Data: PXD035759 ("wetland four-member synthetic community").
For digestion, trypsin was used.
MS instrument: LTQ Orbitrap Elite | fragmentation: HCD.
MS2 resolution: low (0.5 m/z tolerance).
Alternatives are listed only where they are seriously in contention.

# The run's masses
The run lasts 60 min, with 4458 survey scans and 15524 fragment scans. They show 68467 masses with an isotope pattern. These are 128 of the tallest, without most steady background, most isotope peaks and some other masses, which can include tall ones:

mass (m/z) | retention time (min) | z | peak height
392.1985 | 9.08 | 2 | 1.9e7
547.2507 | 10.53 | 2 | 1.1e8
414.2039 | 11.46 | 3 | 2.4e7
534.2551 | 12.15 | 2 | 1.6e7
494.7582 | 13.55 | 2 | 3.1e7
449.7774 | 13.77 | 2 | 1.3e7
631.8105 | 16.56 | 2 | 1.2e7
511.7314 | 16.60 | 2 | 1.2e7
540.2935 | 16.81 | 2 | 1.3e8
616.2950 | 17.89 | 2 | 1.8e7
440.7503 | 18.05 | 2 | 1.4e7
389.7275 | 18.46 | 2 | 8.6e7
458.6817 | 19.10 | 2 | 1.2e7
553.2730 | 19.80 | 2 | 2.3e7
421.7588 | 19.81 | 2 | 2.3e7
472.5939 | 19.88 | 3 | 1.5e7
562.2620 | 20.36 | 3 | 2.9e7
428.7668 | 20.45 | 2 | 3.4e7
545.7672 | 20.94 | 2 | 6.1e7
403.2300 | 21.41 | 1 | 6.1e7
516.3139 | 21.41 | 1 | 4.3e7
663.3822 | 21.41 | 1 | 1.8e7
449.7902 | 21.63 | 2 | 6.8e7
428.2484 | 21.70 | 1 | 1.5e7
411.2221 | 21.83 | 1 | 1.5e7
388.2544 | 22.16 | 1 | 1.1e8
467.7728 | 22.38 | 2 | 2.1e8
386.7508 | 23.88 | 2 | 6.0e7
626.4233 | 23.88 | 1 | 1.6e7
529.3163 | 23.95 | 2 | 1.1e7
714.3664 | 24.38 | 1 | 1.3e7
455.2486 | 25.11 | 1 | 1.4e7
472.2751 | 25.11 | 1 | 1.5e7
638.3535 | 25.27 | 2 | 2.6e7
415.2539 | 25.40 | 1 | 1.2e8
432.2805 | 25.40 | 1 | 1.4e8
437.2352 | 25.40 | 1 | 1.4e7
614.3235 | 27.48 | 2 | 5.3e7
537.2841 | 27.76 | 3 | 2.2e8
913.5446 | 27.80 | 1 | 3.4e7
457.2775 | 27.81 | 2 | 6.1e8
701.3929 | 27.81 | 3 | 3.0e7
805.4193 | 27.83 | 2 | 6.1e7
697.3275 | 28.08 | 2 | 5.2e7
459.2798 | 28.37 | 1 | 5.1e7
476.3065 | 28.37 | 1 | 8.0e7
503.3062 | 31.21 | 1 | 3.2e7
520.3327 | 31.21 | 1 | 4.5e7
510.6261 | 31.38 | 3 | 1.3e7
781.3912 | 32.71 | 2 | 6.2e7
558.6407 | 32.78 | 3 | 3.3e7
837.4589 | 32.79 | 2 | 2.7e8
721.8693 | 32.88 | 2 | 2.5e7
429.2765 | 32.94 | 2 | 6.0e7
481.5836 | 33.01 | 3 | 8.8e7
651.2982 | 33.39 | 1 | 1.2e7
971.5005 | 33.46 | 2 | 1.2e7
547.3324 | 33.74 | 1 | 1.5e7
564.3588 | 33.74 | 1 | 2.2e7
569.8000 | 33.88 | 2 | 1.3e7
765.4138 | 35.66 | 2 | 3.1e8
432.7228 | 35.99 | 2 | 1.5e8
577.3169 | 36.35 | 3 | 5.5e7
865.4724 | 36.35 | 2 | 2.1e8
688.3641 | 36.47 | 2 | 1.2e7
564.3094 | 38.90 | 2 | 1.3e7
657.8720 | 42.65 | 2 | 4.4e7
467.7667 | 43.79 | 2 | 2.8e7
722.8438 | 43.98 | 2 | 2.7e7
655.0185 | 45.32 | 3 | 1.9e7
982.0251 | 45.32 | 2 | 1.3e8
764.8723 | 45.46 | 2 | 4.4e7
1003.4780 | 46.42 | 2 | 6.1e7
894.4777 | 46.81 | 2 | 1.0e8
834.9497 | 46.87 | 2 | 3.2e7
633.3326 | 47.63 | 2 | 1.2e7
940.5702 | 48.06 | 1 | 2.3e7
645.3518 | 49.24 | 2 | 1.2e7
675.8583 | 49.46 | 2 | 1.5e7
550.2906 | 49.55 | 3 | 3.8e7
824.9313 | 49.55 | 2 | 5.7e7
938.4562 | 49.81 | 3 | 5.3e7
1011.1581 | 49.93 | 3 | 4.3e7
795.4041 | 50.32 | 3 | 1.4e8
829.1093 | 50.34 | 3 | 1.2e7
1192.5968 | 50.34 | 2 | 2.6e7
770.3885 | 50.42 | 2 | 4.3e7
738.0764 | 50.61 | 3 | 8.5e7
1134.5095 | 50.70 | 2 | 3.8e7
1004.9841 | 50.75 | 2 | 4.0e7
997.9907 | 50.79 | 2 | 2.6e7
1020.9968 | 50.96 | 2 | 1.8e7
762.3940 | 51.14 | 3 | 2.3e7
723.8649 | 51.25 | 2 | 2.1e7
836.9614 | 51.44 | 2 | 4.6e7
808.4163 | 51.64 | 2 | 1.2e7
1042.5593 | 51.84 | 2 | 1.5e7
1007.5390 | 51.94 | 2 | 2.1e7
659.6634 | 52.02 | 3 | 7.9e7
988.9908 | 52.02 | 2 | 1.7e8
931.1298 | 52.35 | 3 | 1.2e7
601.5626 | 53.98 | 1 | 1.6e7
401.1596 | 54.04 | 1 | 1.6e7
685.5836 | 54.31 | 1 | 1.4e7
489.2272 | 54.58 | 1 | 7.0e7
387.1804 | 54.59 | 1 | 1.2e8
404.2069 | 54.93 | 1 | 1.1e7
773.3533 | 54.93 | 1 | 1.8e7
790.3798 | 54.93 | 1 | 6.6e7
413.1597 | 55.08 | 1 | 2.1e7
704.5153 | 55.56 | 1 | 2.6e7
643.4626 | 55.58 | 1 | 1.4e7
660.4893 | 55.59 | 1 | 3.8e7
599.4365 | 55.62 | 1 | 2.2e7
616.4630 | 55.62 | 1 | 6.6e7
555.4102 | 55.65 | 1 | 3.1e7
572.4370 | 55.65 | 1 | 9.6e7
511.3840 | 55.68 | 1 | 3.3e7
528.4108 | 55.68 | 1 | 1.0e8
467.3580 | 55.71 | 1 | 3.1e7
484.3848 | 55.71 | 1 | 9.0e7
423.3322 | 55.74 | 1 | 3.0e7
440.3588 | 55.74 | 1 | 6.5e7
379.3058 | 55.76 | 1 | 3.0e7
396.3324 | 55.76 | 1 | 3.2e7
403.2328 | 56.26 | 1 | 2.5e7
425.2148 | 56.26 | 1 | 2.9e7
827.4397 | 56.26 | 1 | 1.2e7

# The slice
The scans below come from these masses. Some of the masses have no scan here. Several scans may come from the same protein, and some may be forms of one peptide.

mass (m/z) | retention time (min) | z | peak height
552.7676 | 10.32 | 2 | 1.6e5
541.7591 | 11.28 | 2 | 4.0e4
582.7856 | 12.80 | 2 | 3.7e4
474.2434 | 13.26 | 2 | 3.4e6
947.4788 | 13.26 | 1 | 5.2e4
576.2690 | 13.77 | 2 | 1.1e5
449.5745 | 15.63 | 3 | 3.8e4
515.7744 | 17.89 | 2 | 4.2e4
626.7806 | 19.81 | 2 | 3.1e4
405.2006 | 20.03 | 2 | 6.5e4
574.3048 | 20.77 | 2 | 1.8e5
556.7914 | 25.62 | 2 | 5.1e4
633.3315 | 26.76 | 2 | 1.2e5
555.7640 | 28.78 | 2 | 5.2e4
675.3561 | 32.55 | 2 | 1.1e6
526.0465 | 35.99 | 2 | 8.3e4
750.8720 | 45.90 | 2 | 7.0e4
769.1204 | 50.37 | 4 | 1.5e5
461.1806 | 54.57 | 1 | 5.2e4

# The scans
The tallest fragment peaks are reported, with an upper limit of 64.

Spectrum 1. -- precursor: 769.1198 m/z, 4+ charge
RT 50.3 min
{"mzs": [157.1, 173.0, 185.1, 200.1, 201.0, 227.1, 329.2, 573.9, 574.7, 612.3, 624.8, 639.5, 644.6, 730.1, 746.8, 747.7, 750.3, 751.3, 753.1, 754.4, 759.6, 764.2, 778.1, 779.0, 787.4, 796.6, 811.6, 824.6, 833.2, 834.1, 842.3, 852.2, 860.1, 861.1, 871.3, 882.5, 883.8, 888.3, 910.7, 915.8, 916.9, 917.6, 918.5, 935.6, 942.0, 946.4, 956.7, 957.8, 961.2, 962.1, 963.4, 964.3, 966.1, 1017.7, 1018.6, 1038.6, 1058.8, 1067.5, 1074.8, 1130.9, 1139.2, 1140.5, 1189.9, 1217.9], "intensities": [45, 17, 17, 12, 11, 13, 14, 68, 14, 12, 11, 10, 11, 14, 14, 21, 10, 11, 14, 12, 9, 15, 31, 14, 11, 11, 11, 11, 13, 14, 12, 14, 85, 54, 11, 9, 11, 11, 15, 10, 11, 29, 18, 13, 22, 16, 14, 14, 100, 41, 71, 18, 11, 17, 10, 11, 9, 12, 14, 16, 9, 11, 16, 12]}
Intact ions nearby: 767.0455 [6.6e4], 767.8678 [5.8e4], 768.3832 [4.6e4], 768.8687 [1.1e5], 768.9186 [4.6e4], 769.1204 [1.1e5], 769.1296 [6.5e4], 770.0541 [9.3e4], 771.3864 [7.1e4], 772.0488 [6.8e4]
Annotated peaks:
| m/z | ion |
|---|---|
| 961.2 | y(17)++ |
| 860.1 | y(15)++ |
| 963.4 | b(17)++ |
| 573.9 | y(15)+++ or y(10)++ |
| 917.6 | y(16)++ |
| 1017.7 | y(18)++ |
| 173.0 | a(2) |
| 946.4 | y(8) |
| 764.2 | p-H2O++++ |
| 1074.8 | y(19)++ |
| 746.8 | y(13)++ |
| 329.2 | b(3) |
| 612.3 | y(16)+++ |
| 1038.6 | b(9) |
| 811.6 | y(14)++ |
| 639.5 | b(5) |
| 1139.2 | y(20)++ |
Putative IDs:
1. AEQYFGVENLSDPENMTISHHVNQALK as its M+2 isotope (99%)
From: Protein translocase subunit SecA (secA, B8I1Y5)

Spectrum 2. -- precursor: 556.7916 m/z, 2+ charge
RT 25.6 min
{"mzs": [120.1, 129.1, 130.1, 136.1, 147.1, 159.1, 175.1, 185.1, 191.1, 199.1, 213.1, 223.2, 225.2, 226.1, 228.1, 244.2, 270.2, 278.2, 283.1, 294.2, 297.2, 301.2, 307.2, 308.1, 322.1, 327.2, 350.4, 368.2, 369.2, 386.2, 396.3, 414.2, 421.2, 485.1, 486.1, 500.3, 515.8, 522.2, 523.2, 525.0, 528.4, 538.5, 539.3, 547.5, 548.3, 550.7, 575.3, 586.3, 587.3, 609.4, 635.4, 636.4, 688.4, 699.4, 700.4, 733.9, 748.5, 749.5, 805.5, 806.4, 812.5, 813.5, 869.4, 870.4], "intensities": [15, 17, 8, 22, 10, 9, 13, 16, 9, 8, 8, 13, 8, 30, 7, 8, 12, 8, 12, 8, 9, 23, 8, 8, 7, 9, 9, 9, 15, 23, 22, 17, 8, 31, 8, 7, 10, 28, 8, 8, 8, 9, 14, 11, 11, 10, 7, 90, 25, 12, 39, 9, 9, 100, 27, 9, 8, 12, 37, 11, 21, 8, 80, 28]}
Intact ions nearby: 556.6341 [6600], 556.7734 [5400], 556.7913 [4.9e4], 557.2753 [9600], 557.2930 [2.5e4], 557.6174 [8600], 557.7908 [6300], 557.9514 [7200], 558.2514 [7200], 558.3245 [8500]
Annotated peaks:
| m/z | ion |
|---|---|
| 699.4 | y(5) |
| 586.3 | y(4) |
| 869.4 | y(7) |
| 485.1 | y(3) |
| 226.1 | b(3)-H2O |
| 870.4 | y(7) M+1 |
| 700.4 | y(5) M+1 |
| 587.3 | y(4) M+1 |
| 301.2 | b(4) |
| 136.1 | Imm-Y |
| 396.3 | b(5)-H2O |
| 812.5 | y(6) |
| 414.2 | b(5) |
| 175.1 | y(1) |
| 283.1 | b(4)-H2O |
| 350.4 | y(5)++ |
| 244.2 | b(3) |
| 813.5 | y(6) M+1 |
| 528.4 | y(9)++ |
| 486.1 | y(3) M+1 |
| 322.1 | y(2) |
Putative IDs:
1. GSVGLITYM(+15.99)R (99%)
From: DNA topoisomerase 1 (topA, B8I3Q9)

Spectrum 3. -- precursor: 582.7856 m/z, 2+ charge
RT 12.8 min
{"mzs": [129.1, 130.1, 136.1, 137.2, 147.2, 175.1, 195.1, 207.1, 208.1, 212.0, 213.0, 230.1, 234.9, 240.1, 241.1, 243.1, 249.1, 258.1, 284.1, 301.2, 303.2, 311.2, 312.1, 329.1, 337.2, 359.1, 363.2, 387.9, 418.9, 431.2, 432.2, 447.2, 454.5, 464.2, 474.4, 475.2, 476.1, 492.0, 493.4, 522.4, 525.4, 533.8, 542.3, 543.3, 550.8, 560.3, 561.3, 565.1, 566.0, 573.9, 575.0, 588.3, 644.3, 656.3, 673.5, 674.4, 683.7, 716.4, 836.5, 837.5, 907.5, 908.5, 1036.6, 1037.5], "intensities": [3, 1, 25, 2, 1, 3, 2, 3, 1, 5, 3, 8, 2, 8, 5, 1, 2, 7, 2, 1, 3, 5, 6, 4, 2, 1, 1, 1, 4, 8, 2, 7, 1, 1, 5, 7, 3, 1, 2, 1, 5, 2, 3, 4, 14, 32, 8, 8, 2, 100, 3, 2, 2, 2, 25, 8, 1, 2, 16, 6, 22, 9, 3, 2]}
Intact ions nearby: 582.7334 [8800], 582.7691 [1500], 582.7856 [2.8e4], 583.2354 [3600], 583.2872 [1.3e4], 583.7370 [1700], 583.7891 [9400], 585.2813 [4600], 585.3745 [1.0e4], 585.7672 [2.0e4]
Annotated peaks:
| m/z | ion |
|---|---|
| 573.9 | p-H2O++ |
| 560.3 | y(4) |
| 136.1 | Imm-Y |
| 673.5 | y(5) |
| 907.5 | y(7) |
| 836.5 | y(6) |
| 908.5 | y(7) M+1 |
| 240.1 | b(2)-H2O |
| 431.2 | y(3) |
| 674.4 | y(5) M+1 |
| 230.1 | a(2) |
| 561.3 | y(4) M+1 |
| 475.2 | b(4)-NH3 |
| 258.1 | b(2) |
| 837.5 | y(6) M+1 |
| 312.1 | b(3)-NH3 |
| 311.2 | b(3)-H2O |
| 474.4 | b(4)-H2O |
| 329.1 | b(3) |
| 418.9 | y(6)++ |
| 543.3 | y(4)-NH3 |
| 175.1 | y(1) |
| 542.3 | y(4)-H2O |
| 303.2 | y(2) |
| 476.1 | b(4)-NH3 M+1 |
| 1036.6 | y(8) |
| 432.2 | y(3) M+1 |
| 337.2 | y(5)++ |
| 656.3 | y(5)-NH3 |
| 1037.5 | y(8) M+1 |
| 716.4 | b(6)-H2O |
Putative IDs:
1. QEAYIEQQR (99%)
From: ABC transporter related (Ccel_2884, B8I878)

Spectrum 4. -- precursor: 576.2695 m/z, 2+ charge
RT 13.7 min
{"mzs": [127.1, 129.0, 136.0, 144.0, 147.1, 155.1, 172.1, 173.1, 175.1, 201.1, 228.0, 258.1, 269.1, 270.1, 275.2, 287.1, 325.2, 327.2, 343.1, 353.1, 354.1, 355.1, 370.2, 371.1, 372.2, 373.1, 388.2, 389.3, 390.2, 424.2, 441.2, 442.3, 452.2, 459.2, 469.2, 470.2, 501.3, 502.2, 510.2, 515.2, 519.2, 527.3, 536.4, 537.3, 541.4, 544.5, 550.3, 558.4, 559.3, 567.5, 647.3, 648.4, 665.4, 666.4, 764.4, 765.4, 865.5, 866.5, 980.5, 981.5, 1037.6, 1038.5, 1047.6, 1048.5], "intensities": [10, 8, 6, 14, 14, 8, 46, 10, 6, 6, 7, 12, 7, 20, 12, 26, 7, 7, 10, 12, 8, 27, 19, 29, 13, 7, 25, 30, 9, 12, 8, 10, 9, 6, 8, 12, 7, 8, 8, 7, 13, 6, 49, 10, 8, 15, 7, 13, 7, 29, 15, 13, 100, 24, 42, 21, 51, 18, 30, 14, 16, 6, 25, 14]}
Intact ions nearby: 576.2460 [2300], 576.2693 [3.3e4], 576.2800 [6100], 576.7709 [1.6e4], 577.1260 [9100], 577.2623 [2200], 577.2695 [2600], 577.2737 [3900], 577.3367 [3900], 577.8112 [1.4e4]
Annotated peaks:
| m/z | ion |
|---|---|
| 665.4 | y(5) |
| 865.5 | y(7) |
| 536.4 | y(4) |
| 172.1 | b(2) |
| 764.4 | y(6) |
| 389.3 | y(3) |
| 980.5 | y(8) |
| 371.1 | b(4)-NH3 |
| 567.5 | p-H2O++ |
| 287.1 | b(3) |
| 388.2 | b(4) |
| 666.4 | y(5) M+1 |
| 765.4 | y(6) M+1 |
| 270.1 | b(3)-NH3 |
| 370.2 | b(4)-H2O |
| 866.5 | y(7) M+1 |
| 1037.6 | y(9) |
| 647.3 | y(5)-H2O |
| 981.5 | y(8) M+1 |
| 144.0 | a(2) |
| 147.1 | y(1) |
| 470.2 | b(5)-NH3 |
| 275.2 | y(2) |
| 258.1 | y(2)-NH3 |
| 537.3 | y(4) M+1 |
| 390.2 | y(3) M+1 |
| 469.2 | b(5)-H2O |
| 155.1 | b(2)-NH3 |
| 269.1 | b(3)-H2O |
| 459.2 | a(5) |
| 1038.5 | y(9) M+1 |
Putative IDs:
1. NGDTVEFNQK (99%)
From: RNA-binding S4 domain protein (Ccel_0003, B8I3R4)

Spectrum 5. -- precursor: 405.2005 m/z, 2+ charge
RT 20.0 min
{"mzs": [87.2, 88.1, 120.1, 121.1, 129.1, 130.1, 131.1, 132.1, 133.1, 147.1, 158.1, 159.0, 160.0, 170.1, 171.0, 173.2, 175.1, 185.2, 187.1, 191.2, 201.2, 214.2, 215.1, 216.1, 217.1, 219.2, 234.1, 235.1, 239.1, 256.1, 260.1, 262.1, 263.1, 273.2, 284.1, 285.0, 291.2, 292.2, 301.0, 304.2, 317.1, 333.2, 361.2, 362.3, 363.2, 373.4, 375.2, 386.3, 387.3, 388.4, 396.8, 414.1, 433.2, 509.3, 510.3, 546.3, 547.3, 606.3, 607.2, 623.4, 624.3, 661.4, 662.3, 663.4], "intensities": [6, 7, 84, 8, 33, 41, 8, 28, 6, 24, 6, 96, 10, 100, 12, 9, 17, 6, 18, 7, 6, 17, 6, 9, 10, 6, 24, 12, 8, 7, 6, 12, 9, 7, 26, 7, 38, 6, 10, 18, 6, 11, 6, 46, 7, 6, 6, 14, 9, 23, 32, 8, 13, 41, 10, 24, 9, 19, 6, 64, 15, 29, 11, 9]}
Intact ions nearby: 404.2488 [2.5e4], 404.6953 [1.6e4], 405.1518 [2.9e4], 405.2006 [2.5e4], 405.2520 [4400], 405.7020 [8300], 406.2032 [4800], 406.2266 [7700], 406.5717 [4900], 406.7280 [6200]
Annotated peaks:
| m/z | ion |
|---|---|
| 120.1 | Imm-F |
| 623.4 | y(6) |
| 362.3 | y(4) |
| 130.1 | y(1)-NH3 |
| 509.3 | y(5) |
| 291.2 | y(3) |
| 129.1 | y(1)-H2O |
| 284.1 | b(2)-NH3 |
| 234.1 | y(2) |
| 147.1 | y(1) |
| 606.3 | y(6)-NH3 |
| 624.3 | y(6) M+1 |
| 301.0 | b(2) |
| 510.3 | y(5) M+1 |
| 216.1 | y(2)-H2O |
| 363.2 | y(4) M+1 |
| 607.2 | y(6)-NH3 M+1 |
Putative IDs:
1. WNFAGSK (99%)
From: Large ribosomal subunit protein uL3 (rplC, Q72CI0, Nitratidesulfovibrio vulgaris)

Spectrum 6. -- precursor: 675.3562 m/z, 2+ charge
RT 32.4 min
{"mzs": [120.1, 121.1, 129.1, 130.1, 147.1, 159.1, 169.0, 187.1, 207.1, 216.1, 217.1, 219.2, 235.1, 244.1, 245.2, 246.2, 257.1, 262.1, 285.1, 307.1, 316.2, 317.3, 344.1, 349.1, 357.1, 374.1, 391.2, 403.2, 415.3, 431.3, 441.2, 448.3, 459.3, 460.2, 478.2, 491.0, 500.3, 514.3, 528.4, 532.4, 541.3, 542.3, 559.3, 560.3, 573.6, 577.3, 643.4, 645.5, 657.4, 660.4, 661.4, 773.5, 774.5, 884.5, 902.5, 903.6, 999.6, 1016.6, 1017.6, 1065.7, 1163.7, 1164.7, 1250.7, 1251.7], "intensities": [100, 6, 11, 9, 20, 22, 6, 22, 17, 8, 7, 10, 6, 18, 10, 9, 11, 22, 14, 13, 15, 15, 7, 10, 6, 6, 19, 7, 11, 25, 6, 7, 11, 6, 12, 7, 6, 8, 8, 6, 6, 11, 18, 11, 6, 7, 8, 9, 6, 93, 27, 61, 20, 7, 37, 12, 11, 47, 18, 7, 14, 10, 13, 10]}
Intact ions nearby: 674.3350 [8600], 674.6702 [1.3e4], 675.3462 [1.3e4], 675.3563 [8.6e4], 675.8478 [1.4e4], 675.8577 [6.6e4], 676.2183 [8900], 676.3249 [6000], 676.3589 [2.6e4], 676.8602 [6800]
Annotated peaks:
| m/z | ion |
|---|---|
| 120.1 | Imm-F |
| 660.4 | y(6) |
| 773.5 | y(7) |
| 1016.6 | y(9) |
| 902.5 | y(8) |
| 661.4 | y(6) M+1 |
| 431.3 | y(4) or b(4)-NH3 |
| 187.1 | b(2) |
| 159.1 | a(2) |
| 774.5 | y(7) M+1 |
| 147.1 | y(1) |
| 1017.6 | y(9) M+1 |
| 559.3 | y(5) |
| 317.3 | y(3) |
| 316.2 | b(3)-H2O |
| 1163.7 | y(10) |
| 1250.7 | y(11) |
| 903.6 | y(8) M+1 |
| 129.1 | y(1)-H2O |
| 542.3 | y(5)-NH3 |
| 999.6 | y(9)-NH3 |
| 1251.7 | y(11) M+1 |
| 1164.7 | y(10) M+1 |
| 246.2 | y(2) |
| 643.4 | y(6)-NH3 |
| 448.3 | b(4) |
| 884.5 | y(8)-H2O |
| 577.3 | b(5) |
| 169.0 | b(2)-H2O |
| 541.3 | y(5)-H2O |
Putative IDs:
1. VSFNEITQNAVK (99%)
From: DNA topoisomerase 1 (topA, B8I3Q9)

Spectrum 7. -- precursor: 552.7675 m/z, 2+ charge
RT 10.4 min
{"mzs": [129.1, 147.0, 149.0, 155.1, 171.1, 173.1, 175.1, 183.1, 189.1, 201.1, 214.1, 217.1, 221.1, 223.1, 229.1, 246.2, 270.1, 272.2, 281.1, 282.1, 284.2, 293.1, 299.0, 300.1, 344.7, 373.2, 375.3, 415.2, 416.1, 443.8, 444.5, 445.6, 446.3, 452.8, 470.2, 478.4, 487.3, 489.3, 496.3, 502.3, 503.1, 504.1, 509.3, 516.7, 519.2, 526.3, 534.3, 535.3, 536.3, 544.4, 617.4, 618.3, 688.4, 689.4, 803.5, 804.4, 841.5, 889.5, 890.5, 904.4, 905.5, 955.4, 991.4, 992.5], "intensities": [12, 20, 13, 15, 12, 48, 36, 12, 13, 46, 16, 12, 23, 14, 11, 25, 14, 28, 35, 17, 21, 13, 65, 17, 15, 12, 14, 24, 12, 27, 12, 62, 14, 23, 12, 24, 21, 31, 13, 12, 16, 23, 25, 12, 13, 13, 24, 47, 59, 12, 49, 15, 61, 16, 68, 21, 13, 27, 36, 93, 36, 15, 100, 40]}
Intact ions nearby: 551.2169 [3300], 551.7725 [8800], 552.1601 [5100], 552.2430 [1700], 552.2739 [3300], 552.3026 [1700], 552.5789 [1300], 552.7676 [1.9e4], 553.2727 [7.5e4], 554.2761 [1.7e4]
Annotated peaks:
| m/z | ion |
|---|---|
| 991.4 | y(9) |
| 904.4 | y(8) |
| 803.5 | y(7) |
| 688.4 | y(6) |
| 617.4 | y(5) |
| 173.1 | a(2) |
| 201.1 | b(2) |
| 992.5 | y(9) M+1 |
| 905.5 | y(8) M+1 |
| 175.1 | y(1) |
| 489.3 | y(4) |
| 246.2 | y(2) |
| 452.8 | y(8)++ |
| 284.2 | b(3)-H2O |
| 804.4 | y(7) M+1 |
| 689.4 | y(6) M+1 |
| 618.3 | y(5) M+1 |
| 344.7 | y(6)++ |
| 375.3 | y(3) |
| 841.5 | b(8)-H2O |
| 496.3 | y(9)++ |
| 183.1 | b(2)-H2O |
| 470.2 | b(5)-H2O |
Putative IDs:
1. ISTDAQNEAR (99%)
From: DNA topoisomerase 1 (topA, B8I3Q9)

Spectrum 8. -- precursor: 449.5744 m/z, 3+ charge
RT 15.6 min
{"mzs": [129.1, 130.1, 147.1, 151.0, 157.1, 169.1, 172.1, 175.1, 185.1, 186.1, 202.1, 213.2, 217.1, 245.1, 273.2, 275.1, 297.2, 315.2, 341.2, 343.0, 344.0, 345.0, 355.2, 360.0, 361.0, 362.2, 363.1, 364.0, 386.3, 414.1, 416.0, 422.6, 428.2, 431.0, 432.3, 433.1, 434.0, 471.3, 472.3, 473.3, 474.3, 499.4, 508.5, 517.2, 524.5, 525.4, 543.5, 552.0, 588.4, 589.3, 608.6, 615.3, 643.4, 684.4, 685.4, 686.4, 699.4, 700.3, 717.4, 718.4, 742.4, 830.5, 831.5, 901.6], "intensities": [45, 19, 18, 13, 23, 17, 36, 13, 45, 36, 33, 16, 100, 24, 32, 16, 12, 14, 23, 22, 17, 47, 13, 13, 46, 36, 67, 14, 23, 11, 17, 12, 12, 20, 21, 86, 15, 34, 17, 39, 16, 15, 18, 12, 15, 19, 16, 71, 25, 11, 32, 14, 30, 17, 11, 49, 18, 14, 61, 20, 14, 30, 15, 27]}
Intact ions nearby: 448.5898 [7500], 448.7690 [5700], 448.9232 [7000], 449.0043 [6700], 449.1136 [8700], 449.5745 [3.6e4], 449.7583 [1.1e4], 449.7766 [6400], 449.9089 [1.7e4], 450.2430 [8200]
Annotated peaks:
| m/z | ion |
|---|---|
| 217.1 | a(2) |
| 552.0 | y(10)++ |
| 717.4 | y(6) |
| 129.1 | y(1)-H2O |
| 608.6 | y(11)++ |
| 830.5 | y(7) |
| 901.6 | y(8) |
| 588.4 | y(5) |
| 245.1 | b(2) |
| 386.3 | y(3)-NH3 |
| 718.4 | y(6) M+1 |
| 147.1 | y(1) |
| 699.4 | y(6)-H2O |
| 508.5 | y(9)++ |
| 416.0 | y(7)++ |
| 275.1 | y(2) |
| 831.5 | y(7) M+1 |
| 428.2 | b(4)-H2O or b(8)-H2O++ |
| 517.2 | b(5) |
| 589.3 | y(5) M+1 |
Putative IDs:
1. MLSNAIENAQKK (99%)
From: Protein translocase subunit SecA (secA, B8I1Y5)

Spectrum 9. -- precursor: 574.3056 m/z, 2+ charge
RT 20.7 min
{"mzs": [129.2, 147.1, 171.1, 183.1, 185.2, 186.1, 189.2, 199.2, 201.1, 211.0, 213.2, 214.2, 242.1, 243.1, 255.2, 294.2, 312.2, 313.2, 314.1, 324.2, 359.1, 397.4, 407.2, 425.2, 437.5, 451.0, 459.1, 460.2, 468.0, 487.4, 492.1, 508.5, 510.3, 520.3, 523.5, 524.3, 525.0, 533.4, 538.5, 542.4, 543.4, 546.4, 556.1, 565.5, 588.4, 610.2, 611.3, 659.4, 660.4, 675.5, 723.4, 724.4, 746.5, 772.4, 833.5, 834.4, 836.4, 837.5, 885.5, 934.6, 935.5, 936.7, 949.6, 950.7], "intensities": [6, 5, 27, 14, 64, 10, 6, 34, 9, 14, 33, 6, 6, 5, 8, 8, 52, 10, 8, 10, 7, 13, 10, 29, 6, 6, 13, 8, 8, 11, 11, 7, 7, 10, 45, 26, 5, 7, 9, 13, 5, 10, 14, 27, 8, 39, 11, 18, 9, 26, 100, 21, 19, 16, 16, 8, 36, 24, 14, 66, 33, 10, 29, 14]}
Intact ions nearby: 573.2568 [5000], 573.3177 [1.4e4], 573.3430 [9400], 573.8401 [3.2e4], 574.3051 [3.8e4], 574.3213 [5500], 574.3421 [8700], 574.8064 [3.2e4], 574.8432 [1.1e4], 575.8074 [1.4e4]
Annotated peaks:
| m/z | ion |
|---|---|
| 723.4 | y(7) |
| 312.2 | b(3) |
| 523.5 | y(5) |
| 610.2 | y(6) |
| 836.4 | y(8) |
| 199.2 | b(2) |
| 425.2 | b(4) |
| 949.6 | y(9) |
| 565.5 | p-H2O++ |
| 171.1 | a(2) |
| 837.5 | y(8) M+1 |
| 724.4 | y(7) M+1 |
| 950.7 | y(9) M+1 |
| 397.4 | a(4) |
| 611.3 | y(6) M+1 |
| 520.3 | b(5)-H2O |
| 407.2 | b(4)-H2O |
| 538.5 | b(5) |
| 294.2 | b(3)-H2O |
| 129.2 | y(1)-H2O |
| 147.1 | y(1) |
Putative IDs:
1. TPLIISGM(+15.99)GDK (99%)
From: Protein translocase subunit SecA (secA, B8I1Y5)

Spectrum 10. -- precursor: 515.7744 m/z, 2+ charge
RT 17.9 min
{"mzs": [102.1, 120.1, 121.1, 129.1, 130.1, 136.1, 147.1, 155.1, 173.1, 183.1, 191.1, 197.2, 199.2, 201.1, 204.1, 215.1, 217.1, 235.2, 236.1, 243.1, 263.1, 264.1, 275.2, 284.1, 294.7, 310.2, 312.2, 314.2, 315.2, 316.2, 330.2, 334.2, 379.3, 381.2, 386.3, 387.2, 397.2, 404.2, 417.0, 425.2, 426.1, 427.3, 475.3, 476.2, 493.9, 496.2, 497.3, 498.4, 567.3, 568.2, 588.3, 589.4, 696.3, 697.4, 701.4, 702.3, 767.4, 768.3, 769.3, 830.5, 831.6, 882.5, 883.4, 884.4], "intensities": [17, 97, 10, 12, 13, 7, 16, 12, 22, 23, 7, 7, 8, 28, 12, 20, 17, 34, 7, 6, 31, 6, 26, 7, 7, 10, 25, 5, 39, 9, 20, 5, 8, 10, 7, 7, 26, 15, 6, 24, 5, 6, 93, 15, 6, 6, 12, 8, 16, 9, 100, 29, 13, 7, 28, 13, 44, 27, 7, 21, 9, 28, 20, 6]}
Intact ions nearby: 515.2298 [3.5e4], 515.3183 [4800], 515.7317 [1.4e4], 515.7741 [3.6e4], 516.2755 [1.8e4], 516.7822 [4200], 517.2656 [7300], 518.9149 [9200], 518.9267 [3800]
Annotated peaks:
| m/z | ion |
|---|---|
| 588.3 | y(6) |
| 475.3 | y(5) |
| 589.4 | y(6) M+1 |
| 201.1 | b(2) |
| 701.4 | y(7) |
| 275.2 | y(3) |
| 312.2 | b(3)-H2O |
| 425.2 | b(4)-H2O |
| 183.1 | b(2)-H2O |
| 173.1 | a(2) |
| 830.5 | y(8) |
| 330.2 | b(3) |
| 102.1 | a(1) |
| 147.1 | y(1) |
| 404.2 | y(4) |
| 476.2 | y(5) M+1 |
| 702.3 | y(7) M+1 |
| 130.1 | y(1)-NH3 |
| 204.1 | y(2) |
| 129.1 | y(1)-H2O |
| 831.6 | y(8) M+1 |
| 386.3 | y(4)-H2O |
| 294.7 | y(6)++ |
| 426.1 | b(4)-H2O M+1 |
Putative IDs:
1. EAEIIAQ(+0.98)AGK (99%)
From: Protein translocase subunit SecA (secA, B8I1Y5)

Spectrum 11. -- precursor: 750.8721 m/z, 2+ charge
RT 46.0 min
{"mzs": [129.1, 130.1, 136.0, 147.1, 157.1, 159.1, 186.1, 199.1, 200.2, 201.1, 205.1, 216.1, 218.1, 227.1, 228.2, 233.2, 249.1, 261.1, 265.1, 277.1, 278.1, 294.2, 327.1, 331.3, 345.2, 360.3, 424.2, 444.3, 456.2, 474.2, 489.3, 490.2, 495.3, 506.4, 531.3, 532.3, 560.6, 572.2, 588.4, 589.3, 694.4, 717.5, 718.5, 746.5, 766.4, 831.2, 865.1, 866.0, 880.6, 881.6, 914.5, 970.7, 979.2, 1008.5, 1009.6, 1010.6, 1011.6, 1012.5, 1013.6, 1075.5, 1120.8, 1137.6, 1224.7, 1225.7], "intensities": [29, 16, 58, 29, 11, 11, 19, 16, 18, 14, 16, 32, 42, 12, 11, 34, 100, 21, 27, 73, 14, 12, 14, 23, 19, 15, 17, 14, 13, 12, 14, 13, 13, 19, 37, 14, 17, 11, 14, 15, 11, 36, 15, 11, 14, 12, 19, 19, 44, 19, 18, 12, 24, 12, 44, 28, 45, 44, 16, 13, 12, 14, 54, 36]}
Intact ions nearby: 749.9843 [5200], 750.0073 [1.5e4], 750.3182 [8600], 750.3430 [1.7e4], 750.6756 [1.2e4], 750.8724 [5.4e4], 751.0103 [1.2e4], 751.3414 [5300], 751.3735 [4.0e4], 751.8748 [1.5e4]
Annotated peaks:
| m/z | ion |
|---|---|
| 249.1 | a(2) |
| 277.1 | b(2) |
| 136.0 | Imm-Y |
| 1224.7 | y(10) |
| 1009.6 | y(8) |
| 880.6 | y(7) |
| 218.1 | y(2) |
| 531.3 | y(5) |
| 717.5 | y(6) |
| 1225.7 | y(10) M+1 |
| 129.1 | y(1)-H2O |
| 147.1 | y(1) |
| 1010.6 | y(8) M+1 |
| 331.3 | y(3) |
| 881.6 | y(7) M+1 |
| 200.2 | y(2)-H2O |
| 718.5 | y(6) M+1 |
| 532.3 | y(5) M+1 |
| 766.4 | b(6)-H2O |
| 444.3 | y(4) |
| 1137.6 | y(9) |
| 474.2 | b(4)-H2O |
| 159.1 | Imm-W |
Putative IDs:
1. FESQEYWSIIAK (99%)
From: DNA topoisomerase 1 (topA, B8I3Q9)

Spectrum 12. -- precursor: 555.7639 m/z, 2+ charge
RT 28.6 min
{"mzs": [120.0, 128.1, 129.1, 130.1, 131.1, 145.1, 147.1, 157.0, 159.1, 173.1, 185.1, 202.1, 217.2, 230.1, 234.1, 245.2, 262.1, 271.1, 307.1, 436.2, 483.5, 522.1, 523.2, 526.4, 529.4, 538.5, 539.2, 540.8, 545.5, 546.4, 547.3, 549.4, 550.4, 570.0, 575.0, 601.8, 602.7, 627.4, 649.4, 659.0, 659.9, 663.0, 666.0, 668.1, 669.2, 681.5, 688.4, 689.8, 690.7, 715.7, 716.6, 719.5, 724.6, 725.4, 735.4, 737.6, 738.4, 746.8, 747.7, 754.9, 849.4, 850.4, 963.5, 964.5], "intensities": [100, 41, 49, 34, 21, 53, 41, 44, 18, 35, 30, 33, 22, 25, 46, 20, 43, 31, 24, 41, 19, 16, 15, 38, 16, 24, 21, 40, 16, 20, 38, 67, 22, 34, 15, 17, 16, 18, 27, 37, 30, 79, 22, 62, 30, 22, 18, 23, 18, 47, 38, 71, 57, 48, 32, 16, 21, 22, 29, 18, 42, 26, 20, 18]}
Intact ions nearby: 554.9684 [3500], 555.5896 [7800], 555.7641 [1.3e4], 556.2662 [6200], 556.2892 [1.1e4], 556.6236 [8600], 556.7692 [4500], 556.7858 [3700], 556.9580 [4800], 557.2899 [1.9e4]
Annotated peaks:
| m/z | ion |
|---|---|
| 549.4 | y(5) |
| 129.1 | y(1)-H2O |
| 234.1 | y(2) or a(2) |
| 262.1 | b(2) |
| 849.4 | y(7) |
| 436.2 | y(4) |
| 147.1 | y(1) |
| 735.4 | y(6) |
| 850.4 | y(7) M+1 |
| 217.2 | y(2)-NH3 |
| 550.4 | y(5) M+1 |
| 963.5 | y(8) |
| 245.2 | b(2)-NH3 |
| 159.1 | Imm-W |
Putative IDs:
1. FNNWLSDSK (99%)
From: Transcriptional regulator, AraC family (Ccel_0186, B8I4L9)

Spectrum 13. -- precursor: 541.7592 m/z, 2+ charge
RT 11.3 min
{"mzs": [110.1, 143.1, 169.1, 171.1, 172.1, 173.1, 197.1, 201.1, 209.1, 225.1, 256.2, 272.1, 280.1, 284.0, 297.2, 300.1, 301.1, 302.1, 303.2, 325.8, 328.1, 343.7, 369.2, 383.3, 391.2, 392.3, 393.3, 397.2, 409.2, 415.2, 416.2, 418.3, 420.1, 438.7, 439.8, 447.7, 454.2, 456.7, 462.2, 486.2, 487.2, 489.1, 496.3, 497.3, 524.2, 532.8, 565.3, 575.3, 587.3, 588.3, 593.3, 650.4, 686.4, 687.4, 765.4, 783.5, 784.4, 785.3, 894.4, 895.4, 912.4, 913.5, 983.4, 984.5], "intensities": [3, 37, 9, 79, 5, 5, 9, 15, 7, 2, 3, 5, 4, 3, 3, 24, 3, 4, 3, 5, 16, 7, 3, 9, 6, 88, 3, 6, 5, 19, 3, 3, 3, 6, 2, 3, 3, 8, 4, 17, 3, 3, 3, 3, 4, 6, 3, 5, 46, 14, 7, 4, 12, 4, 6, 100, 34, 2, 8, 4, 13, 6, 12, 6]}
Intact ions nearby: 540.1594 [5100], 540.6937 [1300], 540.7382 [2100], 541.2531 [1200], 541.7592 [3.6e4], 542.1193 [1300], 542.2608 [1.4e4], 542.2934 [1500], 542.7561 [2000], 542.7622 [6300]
Annotated peaks:
| m/z | ion |
|---|---|
| 783.5 | y(8) |
| 392.3 | y(8)++ |
| 171.1 | b(2) |
| 587.3 | y(6) |
| 143.1 | a(2) |
| 784.4 | y(8) M+1 |
| 300.1 | b(3) |
| 415.2 | y(4) |
| 486.2 | y(5) |
| 328.1 | y(3) |
| 588.3 | y(6) M+1 |
| 912.4 | y(9) |
| 686.4 | y(7) |
| 983.4 | y(10) |
| 383.3 | y(8)-H2O++ |
| 894.4 | y(9)-H2O |
| 456.7 | y(9)++ |
| 343.7 | y(7)++ |
| 397.2 | b(4) |
| 913.5 | y(9) M+1 |
| 532.8 | p-H2O++ |
| 765.4 | y(8)-H2O |
| 984.5 | y(10) M+1 |
| 272.1 | a(3) |
| 687.4 | y(7) M+1 |
| 895.4 | y(9)-H2O M+1 |
| 650.4 | b(7)-H2O |
| 416.2 | y(4) M+1 |
| 487.2 | y(5) M+1 |
| 369.2 | a(4) |
| 496.3 | b(5) |
| 110.1 | Imm-H |
Putative IDs:
1. VAEPVTASHGD (99%)
From: Protein translocase subunit SecA (secA, B8I1Y5)

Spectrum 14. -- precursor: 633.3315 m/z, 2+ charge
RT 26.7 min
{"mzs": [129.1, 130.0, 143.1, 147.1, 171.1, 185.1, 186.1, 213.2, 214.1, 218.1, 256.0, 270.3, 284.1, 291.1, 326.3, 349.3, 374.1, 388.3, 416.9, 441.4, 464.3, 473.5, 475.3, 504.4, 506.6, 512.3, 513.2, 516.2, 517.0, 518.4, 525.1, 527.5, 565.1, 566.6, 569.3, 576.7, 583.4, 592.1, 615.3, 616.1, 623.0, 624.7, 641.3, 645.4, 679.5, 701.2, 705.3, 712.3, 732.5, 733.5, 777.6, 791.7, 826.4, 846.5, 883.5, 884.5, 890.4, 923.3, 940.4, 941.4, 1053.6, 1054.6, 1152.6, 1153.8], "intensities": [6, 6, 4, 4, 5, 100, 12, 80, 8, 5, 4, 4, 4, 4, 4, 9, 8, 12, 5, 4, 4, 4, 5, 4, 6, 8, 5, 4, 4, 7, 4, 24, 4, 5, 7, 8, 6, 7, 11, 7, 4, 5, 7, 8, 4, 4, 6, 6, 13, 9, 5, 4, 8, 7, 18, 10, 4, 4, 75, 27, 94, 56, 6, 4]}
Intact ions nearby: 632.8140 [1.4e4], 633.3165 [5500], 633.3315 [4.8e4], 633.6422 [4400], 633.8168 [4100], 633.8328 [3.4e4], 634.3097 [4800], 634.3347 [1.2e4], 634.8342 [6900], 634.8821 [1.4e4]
Annotated peaks:
| m/z | ion |
|---|---|
| 185.1 | a(2) |
| 1053.6 | y(10) |
| 213.2 | b(2) |
| 940.4 | y(9) |
| 1054.6 | y(10) M+1 |
| 941.4 | y(9) M+1 |
| 527.5 | y(10)++ |
| 883.5 | y(8) |
| 884.5 | y(8) M+1 |
| 349.3 | y(3) |
| 826.4 | y(7) |
| 512.3 | y(4) |
| 576.7 | y(11)++ |
| 641.3 | y(5) |
| 1152.6 | y(11) |
| 129.1 | y(1)-H2O |
| 712.3 | y(6) |
| 218.1 | y(2) |
| 147.1 | y(1) |
| 326.3 | b(3) |
| 1153.8 | y(11) M+1 |
| 923.3 | y(9)-NH3 |
Putative IDs:
1. IVLGGNAEYMAK (99%)
From: Protein translocase subunit SecA (secA, B8I1Y5)

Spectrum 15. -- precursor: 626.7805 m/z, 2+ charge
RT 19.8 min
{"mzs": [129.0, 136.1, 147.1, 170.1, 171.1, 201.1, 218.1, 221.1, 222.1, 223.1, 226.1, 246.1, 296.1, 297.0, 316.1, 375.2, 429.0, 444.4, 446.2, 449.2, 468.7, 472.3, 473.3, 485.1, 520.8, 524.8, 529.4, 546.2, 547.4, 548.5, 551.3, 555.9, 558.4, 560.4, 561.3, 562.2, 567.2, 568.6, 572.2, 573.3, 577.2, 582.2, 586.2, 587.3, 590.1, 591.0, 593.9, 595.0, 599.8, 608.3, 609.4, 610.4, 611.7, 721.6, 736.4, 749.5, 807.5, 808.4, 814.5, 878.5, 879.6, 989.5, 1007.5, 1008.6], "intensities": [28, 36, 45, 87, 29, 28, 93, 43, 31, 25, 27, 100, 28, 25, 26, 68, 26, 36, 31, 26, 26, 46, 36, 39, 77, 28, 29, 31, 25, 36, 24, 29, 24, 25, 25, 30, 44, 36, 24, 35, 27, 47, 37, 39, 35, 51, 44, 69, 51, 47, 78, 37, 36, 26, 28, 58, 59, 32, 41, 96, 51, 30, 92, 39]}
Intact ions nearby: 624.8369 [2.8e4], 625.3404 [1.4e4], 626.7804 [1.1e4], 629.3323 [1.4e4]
Annotated peaks:
| m/z | ion |
|---|---|
| 246.1 | b(2) |
| 878.5 | y(8) |
| 218.1 | a(2) or y(2) |
| 1007.5 | y(9) |
| 375.2 | b(3) |
| 807.5 | y(7) |
| 879.6 | y(8) M+1 |
| 147.1 | y(1) |
| 1008.6 | y(9) M+1 |
| 808.4 | y(7) M+1 |
| 446.2 | b(4) |
| 989.5 | y(9)-H2O |
| 201.1 | y(2)-NH3 |
| 736.4 | y(6) |
| 429.0 | b(4)-NH3 |
Putative IDs:
1. NMEAAEEM(+15.99)IAK (99%)
From: Protein Tlp homolog (tlp, B8I663)

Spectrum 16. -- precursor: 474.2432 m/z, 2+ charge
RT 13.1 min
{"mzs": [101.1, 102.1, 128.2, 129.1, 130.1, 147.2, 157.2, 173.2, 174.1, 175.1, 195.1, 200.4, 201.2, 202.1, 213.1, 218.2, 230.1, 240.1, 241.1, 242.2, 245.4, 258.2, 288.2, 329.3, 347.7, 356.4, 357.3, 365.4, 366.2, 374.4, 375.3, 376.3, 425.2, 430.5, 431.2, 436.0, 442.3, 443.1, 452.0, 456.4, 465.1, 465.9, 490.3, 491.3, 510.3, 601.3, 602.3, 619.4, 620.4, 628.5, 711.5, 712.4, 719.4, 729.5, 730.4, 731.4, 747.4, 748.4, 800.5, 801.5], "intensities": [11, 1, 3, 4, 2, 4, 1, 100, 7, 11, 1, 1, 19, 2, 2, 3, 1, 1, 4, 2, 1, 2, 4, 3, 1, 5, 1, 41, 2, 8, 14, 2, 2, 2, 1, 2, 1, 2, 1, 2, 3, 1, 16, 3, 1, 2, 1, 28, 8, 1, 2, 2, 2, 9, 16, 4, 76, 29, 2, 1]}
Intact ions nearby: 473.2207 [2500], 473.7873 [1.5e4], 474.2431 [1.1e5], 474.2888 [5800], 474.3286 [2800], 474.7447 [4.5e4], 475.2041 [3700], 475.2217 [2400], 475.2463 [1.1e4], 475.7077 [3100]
Annotated peaks:
| m/z | ion |
|---|---|
| 173.2 | a(2) |
| 747.4 | y(6) |
| 365.4 | y(6)-H2O++ |
| 748.4 | y(6) M+1 |
| 619.4 | y(5) |
| 201.2 | b(2) |
| 730.4 | y(6)-NH3 |
| 490.3 | y(4) |
| 375.3 | y(3) |
| 175.1 | y(1) |
| 729.5 | y(6)-H2O |
| 374.4 | y(6)++ |
| 620.4 | y(5) M+1 |
| 288.2 | y(2) |
| 731.4 | y(6)-NH3 M+1 |
| 491.3 | y(4) M+1 |
| 329.3 | b(3) |
| 601.3 | y(5)-H2O |
| 376.3 | y(3) M+1 |
Putative IDs:
1. SIQEDSIR (99%)
From: Protein translocase subunit SecA (secA, B8I1Y5)

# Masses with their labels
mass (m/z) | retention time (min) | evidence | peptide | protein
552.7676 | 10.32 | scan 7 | ISTDAQNEAR | topA
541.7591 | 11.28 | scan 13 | VAEPVTASHGD | secA
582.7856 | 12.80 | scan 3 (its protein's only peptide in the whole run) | QEAYIEQQR | ABC transporter related (B8I878) (rests on one peptide)
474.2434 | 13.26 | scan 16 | SIQEDSIR | secA
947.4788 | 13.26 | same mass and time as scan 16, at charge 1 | SIQEDSIR | secA
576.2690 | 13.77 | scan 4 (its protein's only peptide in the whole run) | NGDTVEFNQK | RNA-binding S4 domain protein (B8I3R4) (rests on one peptide)
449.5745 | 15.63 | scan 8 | MLSNAIENAQKK | secA
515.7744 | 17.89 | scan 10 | EAEIIAQ(+0.98)AGK | secA
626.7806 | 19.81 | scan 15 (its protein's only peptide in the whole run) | NMEAAEEM(+15.99)IAK | tlp (rests on one peptide)
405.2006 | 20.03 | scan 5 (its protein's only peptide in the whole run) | WNFAGSK | rplC (rests on one peptide)
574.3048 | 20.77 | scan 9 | TPLIISGM(+15.99)GDK | secA
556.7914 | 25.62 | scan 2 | GSVGLITYM(+15.99)R | topA
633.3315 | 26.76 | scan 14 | IVLGGNAEYMAK | secA
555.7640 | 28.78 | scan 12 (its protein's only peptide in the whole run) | FNNWLSDSK | Transcriptional regulator, AraC family (B8I4L9) (rests on one peptide)
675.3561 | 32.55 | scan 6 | VSFNEITQNAVK | topA
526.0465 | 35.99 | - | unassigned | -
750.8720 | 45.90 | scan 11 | FESQEYWSIIAK | topA
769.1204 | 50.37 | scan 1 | AEQYFGVENLSDPENMTISHHVNQALK as its M+2 isotope | secA
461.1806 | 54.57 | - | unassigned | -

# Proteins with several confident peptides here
- Scans 1, 8, 9, 10, 13, 14 and 16: 7 peptides of Protein translocase subunit SecA (secA, B8I1Y5). These scans cover residues 221-231, 287-313, 485-494, 511-522, 648-659, 843-850 and 868-878 of its 912 residues.
- Scans 2, 6, 7 and 11: 4 peptides of DNA topoisomerase 1 (topA, B8I3Q9). These scans cover residues 108-119, 185-196, 293-302 and 308-317 of its 706 residues.